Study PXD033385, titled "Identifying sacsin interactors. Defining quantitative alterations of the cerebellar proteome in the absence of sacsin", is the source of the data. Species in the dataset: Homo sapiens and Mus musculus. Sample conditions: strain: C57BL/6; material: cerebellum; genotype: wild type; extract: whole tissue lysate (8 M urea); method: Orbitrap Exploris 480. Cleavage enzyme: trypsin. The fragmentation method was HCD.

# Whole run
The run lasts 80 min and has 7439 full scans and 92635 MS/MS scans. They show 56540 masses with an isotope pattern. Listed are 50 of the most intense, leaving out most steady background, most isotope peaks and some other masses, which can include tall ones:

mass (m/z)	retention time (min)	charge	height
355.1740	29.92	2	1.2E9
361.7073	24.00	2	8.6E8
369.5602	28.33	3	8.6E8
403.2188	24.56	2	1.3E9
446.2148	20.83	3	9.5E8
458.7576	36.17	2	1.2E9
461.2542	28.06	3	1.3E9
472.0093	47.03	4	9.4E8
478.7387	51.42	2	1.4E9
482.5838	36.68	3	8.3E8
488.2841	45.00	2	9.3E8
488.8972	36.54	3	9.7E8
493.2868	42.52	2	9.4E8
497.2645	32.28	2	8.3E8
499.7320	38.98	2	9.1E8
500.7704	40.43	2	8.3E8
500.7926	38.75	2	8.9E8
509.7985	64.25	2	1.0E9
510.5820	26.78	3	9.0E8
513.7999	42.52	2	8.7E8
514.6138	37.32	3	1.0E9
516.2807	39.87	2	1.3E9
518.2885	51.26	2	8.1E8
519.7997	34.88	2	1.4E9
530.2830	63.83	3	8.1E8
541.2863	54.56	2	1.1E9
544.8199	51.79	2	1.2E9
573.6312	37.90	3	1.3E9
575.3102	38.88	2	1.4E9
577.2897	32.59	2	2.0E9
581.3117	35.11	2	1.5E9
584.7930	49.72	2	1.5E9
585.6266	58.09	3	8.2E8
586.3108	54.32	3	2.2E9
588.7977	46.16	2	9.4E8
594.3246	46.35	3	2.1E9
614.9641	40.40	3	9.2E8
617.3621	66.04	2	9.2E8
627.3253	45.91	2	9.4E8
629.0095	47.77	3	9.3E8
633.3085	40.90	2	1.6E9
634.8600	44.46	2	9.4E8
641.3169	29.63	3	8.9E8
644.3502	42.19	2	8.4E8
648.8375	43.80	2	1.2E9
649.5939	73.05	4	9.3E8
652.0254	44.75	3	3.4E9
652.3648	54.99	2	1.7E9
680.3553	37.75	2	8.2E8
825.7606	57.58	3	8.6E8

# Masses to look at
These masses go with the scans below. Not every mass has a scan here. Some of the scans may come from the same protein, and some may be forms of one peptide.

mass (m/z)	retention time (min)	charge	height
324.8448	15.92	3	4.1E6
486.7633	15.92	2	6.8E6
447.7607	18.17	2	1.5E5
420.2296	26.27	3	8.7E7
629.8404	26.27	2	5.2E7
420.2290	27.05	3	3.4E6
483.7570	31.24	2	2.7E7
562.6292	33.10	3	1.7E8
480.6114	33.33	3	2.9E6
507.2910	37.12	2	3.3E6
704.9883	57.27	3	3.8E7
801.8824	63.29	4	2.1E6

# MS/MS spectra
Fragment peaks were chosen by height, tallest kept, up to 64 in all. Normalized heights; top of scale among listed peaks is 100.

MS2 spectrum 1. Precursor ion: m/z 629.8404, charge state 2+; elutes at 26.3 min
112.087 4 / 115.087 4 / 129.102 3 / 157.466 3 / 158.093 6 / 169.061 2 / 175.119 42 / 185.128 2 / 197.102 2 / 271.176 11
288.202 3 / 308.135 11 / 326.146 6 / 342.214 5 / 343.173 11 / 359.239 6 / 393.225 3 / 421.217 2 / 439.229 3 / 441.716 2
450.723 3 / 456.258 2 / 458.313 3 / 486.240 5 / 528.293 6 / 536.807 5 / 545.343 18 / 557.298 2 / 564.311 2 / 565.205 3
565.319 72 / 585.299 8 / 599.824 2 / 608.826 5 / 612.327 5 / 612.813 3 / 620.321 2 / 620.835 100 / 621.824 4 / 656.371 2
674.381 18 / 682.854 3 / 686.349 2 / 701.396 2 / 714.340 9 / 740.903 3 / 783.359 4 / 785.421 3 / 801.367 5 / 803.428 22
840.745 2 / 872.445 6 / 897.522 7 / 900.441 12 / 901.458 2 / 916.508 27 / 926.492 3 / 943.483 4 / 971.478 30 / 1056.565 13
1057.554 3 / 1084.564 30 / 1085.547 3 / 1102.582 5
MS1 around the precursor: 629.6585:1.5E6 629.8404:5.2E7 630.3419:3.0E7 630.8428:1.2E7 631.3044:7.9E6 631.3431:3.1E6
Proposed peptide: EGRLEESVALR (prob. 99%)
From: Protein phosphatase 3 catalytic subunit alpha (Ppp3ca, P63328)
Interpreted peaks: precursor-H2O²⁺ at 620.835 | y10²⁺ at 565.319 | y1 at 175.119 | b9 at 971.478 | b10 at 1084.564 | y8 at 916.508 | y7 at 803.428 | y5 at 545.343 | y6 at 674.381 | a10 at 1056.565 | b8 at 900.441 | y2-NH3 at 271.176 | b3 at 343.173 | b6 at 714.340 | b5 at 585.299 | a8 at 872.445 | y1-NH3 at 158.093 | y3 at 359.239 | y9-NH3²⁺ at 528.293 | b3-NH3 at 326.146 | b7 at 801.367 | b9²⁺ at 486.240 | y3-NH3 at 342.214 | y9²⁺ at 536.807 | imm. R-NH3 at 112.087 | a9 at 943.483 | b7-H2O at 783.359 | y7-H2O at 785.421 | y2 at 288.202 | b8²⁺ at 450.723 | y4 at 458.313 | b4-NH3 at 439.229 | internal-AL at 185.128 | a6 at 686.349 | b8-H2O²⁺ at 441.716 | b2-H2O at 169.061 | y6-H2O at 656.371 | b4 at 456.258

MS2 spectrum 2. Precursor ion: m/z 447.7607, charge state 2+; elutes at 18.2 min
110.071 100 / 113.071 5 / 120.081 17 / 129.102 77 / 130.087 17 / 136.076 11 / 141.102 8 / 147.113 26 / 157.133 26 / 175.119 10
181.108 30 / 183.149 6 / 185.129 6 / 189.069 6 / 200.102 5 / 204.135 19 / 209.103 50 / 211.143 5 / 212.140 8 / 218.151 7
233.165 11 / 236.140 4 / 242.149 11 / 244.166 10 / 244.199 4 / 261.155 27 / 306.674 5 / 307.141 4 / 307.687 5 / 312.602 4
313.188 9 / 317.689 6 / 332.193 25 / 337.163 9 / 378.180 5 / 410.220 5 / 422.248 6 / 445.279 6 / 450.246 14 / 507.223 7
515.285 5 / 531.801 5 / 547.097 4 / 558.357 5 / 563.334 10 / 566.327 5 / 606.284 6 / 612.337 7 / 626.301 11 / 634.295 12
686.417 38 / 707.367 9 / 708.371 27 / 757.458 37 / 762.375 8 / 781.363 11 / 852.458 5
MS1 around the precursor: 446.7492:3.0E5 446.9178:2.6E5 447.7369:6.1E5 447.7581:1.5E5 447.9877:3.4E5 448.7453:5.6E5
Proposed peptide: HAGAIIAGGK (prob. 99%)
From: Succinate--CoA ligase [ADP/GDP-forming] subunit alpha, mitochondrial (Suclg1, Q9WUM5)
Interpreted peaks: imm. H at 110.071 | y1-H2O at 129.102 | b2 at 209.103 | y8 at 686.417 | y9 at 757.458 | a2 at 181.108 | y3 at 261.155 | y1 at 147.113 | internal-AI-CO at 157.133 | y4 at 332.193 | y2 at 204.135 | y1-NH3 at 130.087 | b5 at 450.246 | internal-GAI at 242.149 | b6 at 563.334 | b4 at 337.163 | internal-AGAI at 313.188 | internal-AI at 185.129 | y5 at 445.279 | b7²⁺ at 317.689 | a5 at 422.248 | y6 at 558.357 | internal-AGA at 200.102

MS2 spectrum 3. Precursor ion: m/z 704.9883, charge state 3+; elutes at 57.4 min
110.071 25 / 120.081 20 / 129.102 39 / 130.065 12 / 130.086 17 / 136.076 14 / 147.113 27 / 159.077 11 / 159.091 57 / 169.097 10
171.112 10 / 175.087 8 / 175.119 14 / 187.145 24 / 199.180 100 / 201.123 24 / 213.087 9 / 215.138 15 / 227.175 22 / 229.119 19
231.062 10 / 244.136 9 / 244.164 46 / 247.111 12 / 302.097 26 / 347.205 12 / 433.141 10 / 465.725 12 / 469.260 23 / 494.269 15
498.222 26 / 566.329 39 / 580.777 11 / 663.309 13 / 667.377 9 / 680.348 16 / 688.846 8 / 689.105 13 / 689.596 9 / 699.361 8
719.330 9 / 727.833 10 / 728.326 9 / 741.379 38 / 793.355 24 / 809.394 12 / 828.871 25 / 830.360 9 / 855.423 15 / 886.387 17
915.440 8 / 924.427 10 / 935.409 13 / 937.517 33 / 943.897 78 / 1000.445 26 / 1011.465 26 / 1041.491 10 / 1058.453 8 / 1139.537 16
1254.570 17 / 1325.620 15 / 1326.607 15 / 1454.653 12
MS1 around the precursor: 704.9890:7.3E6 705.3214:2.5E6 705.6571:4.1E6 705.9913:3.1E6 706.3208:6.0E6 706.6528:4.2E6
Proposed peptide: LLDDAMEADKSDEWFATR (prob. 99%)
From: Glyoxalase domain-containing protein 4 (Glod4, Q9CPV4)
Interpreted peaks: a2 at 199.180 | y16²⁺ at 943.897 | imm. W at 159.091 | internal-DDA at 302.097 | y8 at 1011.465 | y17²⁺ at 1000.445 | y14²⁺ at 828.871 | y13²⁺ at 793.355 | internal-LD-CO at 201.123 | b2 at 227.175 | imm. F at 120.081 | internal-LD at 229.119 | y10 at 1254.570 | y15²⁺ at 886.387 | y5 at 680.348 | y9 at 1139.537 | y4 at 494.269 | y11 at 1325.620 | y1 at 175.119 | y11²⁺ at 663.309 | y6 at 809.394 | y12 at 1454.653 | y3 at 347.205 | internal-DDAM at 433.141 | internal-DD at 231.062 | y12²⁺ at 727.833 | y7 at 924.427 | y12-NH3²⁺ at 719.330

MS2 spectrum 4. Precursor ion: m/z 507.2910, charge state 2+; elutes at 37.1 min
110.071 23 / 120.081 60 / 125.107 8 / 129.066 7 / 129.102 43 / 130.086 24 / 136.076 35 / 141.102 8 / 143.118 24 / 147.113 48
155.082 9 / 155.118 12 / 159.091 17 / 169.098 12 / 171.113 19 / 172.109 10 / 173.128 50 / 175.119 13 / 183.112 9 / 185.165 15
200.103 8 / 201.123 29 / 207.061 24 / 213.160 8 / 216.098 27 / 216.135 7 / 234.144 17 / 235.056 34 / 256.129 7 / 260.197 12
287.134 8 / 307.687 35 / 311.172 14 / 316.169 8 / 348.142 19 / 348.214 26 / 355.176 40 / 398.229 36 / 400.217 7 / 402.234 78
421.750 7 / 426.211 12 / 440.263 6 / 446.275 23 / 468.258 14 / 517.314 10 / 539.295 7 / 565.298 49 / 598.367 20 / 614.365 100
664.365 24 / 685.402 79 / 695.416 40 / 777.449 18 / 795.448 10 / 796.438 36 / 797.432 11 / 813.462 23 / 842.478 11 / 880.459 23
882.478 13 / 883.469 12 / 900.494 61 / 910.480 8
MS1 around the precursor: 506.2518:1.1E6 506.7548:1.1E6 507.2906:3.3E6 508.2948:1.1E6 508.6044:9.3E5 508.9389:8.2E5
Proposed peptide: LSQAPAWIK (prob. 99%)
From: Ankyrin repeat domain-containing protein 34B (Ankrd34b, Q3UUF8)
Interpreted peaks: y5 at 614.365 | y6 at 685.402 | y8 at 900.494 | a2 at 173.128 | y1 at 147.113 | y1-H2O at 129.102 | internal-PAW at 355.176 | y7-NH3 at 796.438 | y5²⁺ at 307.687 | b2 at 201.123 | internal-SQ at 216.098 | y1-NH3 at 130.086 | y3 at 446.275 | y7 at 813.462 | imm. W at 159.091 | internal-PAWI at 468.258 | b3-H2O at 311.172 | y8-H2O at 882.478 | internal-AP at 169.098 | y2 at 260.197 | y8-NH3 at 883.469 | internal-APAW at 426.211 | y4 at 517.314 | internal-QA-CO at 172.109 | b2-H2O at 183.112 | internal-QA at 200.103 | internal-SQA at 287.134 | internal-AP-CO at 141.102 | b4 at 400.217

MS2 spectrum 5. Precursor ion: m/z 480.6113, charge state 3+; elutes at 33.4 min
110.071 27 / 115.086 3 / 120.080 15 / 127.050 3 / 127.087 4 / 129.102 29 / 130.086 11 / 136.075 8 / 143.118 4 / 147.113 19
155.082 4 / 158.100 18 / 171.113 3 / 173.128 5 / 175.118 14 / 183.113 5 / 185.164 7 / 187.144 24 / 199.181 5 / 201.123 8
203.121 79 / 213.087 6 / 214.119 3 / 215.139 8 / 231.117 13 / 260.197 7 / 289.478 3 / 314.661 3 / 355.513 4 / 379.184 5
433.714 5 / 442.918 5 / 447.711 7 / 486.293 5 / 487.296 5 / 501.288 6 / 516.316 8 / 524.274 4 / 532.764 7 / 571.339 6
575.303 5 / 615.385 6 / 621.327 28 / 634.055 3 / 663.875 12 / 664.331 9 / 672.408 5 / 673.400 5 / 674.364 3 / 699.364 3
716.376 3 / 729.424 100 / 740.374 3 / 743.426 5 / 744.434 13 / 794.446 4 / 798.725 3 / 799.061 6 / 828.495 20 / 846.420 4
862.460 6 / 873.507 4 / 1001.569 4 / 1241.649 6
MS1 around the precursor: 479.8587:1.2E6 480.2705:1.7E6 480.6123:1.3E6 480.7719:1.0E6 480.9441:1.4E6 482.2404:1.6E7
Proposed peptide: IIT(-h2o)EGASILRQEK (prob. 30%); IITE(-h2o)GASILRQEK (prob. 10%)
These differ only in where the modification sits.
From: Protein phosphatase 3 catalytic subunit alpha (Ppp3ca, P63328), if the peptide is right
Interpreted peaks (first sequence): y1-H2O at 129.102 | y1 at 147.113 | y12²⁺ at 663.875 | y1-NH3 at 130.086 | y9²⁺ at 501.288 | a2 at 199.181 | y5 at 673.400 | y12³⁺ at 442.918 | y7 at 873.507 | y9 at 1001.569

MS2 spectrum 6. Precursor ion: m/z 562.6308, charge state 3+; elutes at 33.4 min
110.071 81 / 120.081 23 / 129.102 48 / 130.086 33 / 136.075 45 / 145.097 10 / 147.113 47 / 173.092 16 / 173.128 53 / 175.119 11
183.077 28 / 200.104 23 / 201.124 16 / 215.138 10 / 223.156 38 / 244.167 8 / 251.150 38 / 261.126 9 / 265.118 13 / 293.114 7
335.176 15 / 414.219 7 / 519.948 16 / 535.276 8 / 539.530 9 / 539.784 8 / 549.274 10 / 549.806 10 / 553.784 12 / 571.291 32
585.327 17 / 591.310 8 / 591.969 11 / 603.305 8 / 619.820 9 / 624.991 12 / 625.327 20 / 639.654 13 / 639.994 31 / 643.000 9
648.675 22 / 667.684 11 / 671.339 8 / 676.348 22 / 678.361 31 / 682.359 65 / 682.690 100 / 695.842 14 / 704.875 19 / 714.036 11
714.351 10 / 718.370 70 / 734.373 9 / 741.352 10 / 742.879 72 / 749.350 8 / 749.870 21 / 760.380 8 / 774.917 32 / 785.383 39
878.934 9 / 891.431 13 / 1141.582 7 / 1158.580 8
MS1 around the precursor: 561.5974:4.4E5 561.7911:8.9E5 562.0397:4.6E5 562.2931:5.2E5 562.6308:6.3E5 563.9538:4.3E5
Proposed peptide: HLYELNRTNPIGMK (prob. 99%)
From: Ubiquitin carboxyl-terminal hydrolase 32 (USP32, Q8NFA0, Homo sapiens) (or a close relative)
Interpreted peaks: imm. H at 110.071 | y12²⁺ at 718.370 | y1-H2O at 129.102 | y1 at 147.113 | imm. Y at 136.075 | b2 at 251.150 | a2 at 223.156 | y1-NH3 at 130.086 | b9²⁺ at 571.291 | y13²⁺ at 774.917 | b11²⁺ at 676.348 | b12²⁺ at 704.875 | y3 at 335.176 | b10²⁺ at 619.820 | y2-NH3 at 261.126 | b3 at 414.219 | b9 at 1141.582

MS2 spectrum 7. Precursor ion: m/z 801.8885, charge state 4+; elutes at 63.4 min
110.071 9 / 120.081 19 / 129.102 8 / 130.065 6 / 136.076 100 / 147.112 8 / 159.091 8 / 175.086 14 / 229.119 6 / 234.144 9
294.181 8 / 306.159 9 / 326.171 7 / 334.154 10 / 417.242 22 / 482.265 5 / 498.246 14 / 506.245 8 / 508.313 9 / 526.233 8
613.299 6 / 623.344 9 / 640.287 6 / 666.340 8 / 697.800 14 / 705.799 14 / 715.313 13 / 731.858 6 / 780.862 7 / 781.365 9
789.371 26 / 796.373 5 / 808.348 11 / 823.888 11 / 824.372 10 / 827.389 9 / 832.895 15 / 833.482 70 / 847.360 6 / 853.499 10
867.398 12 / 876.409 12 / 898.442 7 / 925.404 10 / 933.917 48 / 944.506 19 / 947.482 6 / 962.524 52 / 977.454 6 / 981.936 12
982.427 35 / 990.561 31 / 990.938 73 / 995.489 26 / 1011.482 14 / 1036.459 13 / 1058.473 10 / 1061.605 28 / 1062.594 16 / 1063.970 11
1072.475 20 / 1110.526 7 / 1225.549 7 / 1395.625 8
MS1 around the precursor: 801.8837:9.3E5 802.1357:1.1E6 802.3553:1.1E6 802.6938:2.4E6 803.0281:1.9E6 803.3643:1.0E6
Proposed peptide: QTSRVPLAHPEDMDSSDNYVEPLDTIFK (prob. 90%)
From: Rho GTPase-activating protein 5 (Arhgap5, P97393)
Interpreted peaks: imm. Y at 136.076 | b18²⁺ at 990.938 | y7 at 833.482 | y8 at 962.524 | b17²⁺ at 933.917 | b18-NH3²⁺ at 982.427 | b9 at 990.561 | y9 at 1061.605 | b14²⁺ at 789.371 | y7²⁺ at 417.242 | b19²⁺ at 1072.475 | y8-H2O at 944.506 | imm. F at 120.081 | b15²⁺ at 832.895 | b19³⁺ at 715.313 | b16-H2O²⁺ at 867.398 | b18-H2O²⁺ at 981.936 | b16²⁺ at 876.409 | b19-NH3²⁺ at 1063.970 | y21³⁺ at 808.348 | b15-H2O²⁺ at 823.888 | b17-NH3²⁺ at 925.404 | b8 at 853.499 | b15-NH3²⁺ at 824.372 | y5 at 623.344 | y4 at 508.313 | b14-NH3²⁺ M+1 at 781.365 | imm. H at 110.071 | y1-H2O at 129.102 | y1 at 147.112 | y2 at 294.181 | b12²⁺ at 666.340 | b14-NH3²⁺ at 780.862 | internal-VEP at 326.171 | b13²⁺ at 731.858 | internal-VE at 229.119

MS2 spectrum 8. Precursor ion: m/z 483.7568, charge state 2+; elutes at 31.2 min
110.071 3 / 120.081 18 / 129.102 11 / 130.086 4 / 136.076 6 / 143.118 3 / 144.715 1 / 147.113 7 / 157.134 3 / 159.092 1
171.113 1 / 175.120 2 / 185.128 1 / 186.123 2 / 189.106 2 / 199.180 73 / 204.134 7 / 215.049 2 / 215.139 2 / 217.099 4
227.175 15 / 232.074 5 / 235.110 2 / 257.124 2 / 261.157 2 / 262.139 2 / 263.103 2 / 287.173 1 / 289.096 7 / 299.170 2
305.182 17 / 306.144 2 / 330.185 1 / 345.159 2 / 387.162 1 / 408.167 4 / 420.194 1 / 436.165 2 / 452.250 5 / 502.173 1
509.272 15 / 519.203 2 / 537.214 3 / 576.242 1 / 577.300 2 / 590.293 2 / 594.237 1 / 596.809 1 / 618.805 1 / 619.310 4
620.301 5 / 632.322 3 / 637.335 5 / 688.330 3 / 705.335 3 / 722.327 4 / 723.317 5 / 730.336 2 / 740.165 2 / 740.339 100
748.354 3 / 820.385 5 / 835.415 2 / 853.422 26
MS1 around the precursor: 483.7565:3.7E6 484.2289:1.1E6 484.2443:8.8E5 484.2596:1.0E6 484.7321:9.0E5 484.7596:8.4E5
Proposed peptide: IICQGFTGK (prob. 99%)
From: Succinate--CoA ligase [ADP/GDP-forming] subunit alpha, mitochondrial (Suclg1, Q9WUM5)
Interpreted peaks: y7 at 740.339 | a2 at 199.180 | y8 at 853.422 | imm. F at 120.081 | y3 at 305.182 | y5 at 509.272 | b2 at 227.175 | y1-H2O at 129.102 | internal-CQG at 289.096 | y2 at 204.134 | y1 at 147.113 | y6-NH3 at 620.301 | y6 at 637.335 | internal-CQ at 232.074 | y7-NH3 at 723.317 | y4 at 452.250 | y1-NH3 at 130.086 | y7-H2O at 722.327 | internal-IC at 217.099 | internal-CQGF at 436.165 | internal-GFT at 306.144 | internal-ICQ at 345.159 | y8-H2O at 835.415 | internal-IC-CO at 189.106 | y2-H2O at 186.123 | b3 at 330.185 | y3-H2O at 287.173

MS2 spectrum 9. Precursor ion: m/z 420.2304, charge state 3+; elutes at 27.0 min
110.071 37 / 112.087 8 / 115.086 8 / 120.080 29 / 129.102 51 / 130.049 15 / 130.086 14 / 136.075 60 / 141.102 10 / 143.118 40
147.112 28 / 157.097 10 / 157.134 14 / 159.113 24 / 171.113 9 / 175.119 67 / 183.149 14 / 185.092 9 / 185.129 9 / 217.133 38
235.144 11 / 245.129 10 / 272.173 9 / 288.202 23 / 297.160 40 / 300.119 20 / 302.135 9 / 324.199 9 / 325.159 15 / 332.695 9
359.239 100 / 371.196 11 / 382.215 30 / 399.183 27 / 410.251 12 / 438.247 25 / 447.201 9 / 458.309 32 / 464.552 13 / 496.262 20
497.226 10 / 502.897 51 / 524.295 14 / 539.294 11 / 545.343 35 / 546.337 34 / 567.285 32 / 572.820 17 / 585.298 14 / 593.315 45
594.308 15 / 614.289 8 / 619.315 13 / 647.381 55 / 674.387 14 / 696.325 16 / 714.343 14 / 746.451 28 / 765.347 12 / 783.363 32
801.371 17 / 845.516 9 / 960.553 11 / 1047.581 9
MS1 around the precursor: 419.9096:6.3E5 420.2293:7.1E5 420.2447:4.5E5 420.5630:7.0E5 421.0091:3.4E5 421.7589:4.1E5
Same neutral mass as scan 1, at another charge. Shared peaks include that scan's b6, b7, y1, y2, y3, y4, y5 and y6.
Proposed peptide: EGRLEESVALR (prob. 99%)
From: Protein phosphatase 3 catalytic subunit alpha (Ppp3ca, P63328)
Interpreted peaks: y3 at 359.239 | y1 at 175.119 | y5 at 545.343 | b5-H2O at 567.285 | y4 at 458.309 | b7-H2O at 783.363 | b4-H2O at 438.247 | y2 at 288.202 | b7 at 801.371 | b6-H2O at 696.325 | b3-H2O at 325.159 | b5 at 585.298 | b6 at 714.343 | y6 at 674.387 | imm. R-NH3 at 112.087

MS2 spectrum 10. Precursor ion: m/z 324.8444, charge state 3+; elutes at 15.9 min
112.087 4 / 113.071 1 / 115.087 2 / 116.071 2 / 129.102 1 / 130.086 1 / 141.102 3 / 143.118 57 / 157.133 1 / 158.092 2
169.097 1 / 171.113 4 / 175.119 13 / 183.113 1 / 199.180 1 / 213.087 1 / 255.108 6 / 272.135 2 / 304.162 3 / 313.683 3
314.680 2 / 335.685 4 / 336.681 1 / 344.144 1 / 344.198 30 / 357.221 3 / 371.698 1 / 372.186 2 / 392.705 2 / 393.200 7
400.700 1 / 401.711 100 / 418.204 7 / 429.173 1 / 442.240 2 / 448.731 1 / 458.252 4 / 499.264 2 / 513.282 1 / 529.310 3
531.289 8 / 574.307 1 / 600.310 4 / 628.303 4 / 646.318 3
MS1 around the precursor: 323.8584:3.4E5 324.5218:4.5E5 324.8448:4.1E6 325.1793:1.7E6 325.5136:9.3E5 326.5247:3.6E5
Proposed peptide: GLDRINER (prob. 99%)
From: Protein phosphatase 3 catalytic subunit alpha (Ppp3ca, P63328) (or a close relative)
Interpreted peaks: y6²⁺ at 401.711 | a2 at 143.118 | y5²⁺ at 344.198 | y1 at 175.119 | y4 at 531.289 | y3 at 418.204 | y6-NH3²⁺ at 393.200 | y7²⁺ at 458.252 | b2 at 171.113 | y5-NH3²⁺ at 335.685 | imm. R-NH3 at 112.087 | y2 at 304.162 | internal-DR at 272.135 | internal-DRIN at 499.264 | y6-H2O²⁺ at 392.705 | y1-NH3 at 158.092 | b4 at 442.240 | y4-H2O at 513.282

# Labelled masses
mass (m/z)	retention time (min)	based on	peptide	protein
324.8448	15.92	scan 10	GLDRINER	Ppp3ca (or a close relative)
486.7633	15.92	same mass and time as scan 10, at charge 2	GLDRINER	Ppp3ca (or a close relative)
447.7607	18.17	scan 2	HAGAIIAGGK	Suclg1
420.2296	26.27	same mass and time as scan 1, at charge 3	EGRLEESVALR	Ppp3ca
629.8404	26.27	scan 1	EGRLEESVALR	Ppp3ca
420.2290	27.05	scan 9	EGRLEESVALR	Ppp3ca
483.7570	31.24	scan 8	IICQGFTGK	Suclg1
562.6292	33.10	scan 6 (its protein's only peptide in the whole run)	HLYELNRTNPIGMK	USP32 (or a close relative) (rests on one peptide)
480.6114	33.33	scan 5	IIT(-h2o)EGASILRQEK (only a guess)	Ppp3ca, if the peptide is right
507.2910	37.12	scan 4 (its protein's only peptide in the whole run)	LSQAPAWIK	Ankrd34b (rests on one peptide)
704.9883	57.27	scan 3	LLDDAMEADKSDEWFATR	Glod4
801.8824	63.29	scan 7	QTSRVPLAHPEDMDSSDNYVEPLDTIFK	Arhgap5

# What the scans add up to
- Scans 1, 9 and 10: 2 peptides of Protein phosphatase 3 catalytic subunit alpha (Ppp3ca, P63328). These scans cover residues 53-63 and 475-482 of its 521 residues. 1 of the peptides could also come from a close relative. Scan 5 may belong here too.
- Scans 2 and 8: 2 peptides of Succinate--CoA ligase [ADP/GDP-forming] subunit alpha, mitochondrial (Suclg1, Q9WUM5). These scans cover residues 58-66 and 299-308 of its 346 residues.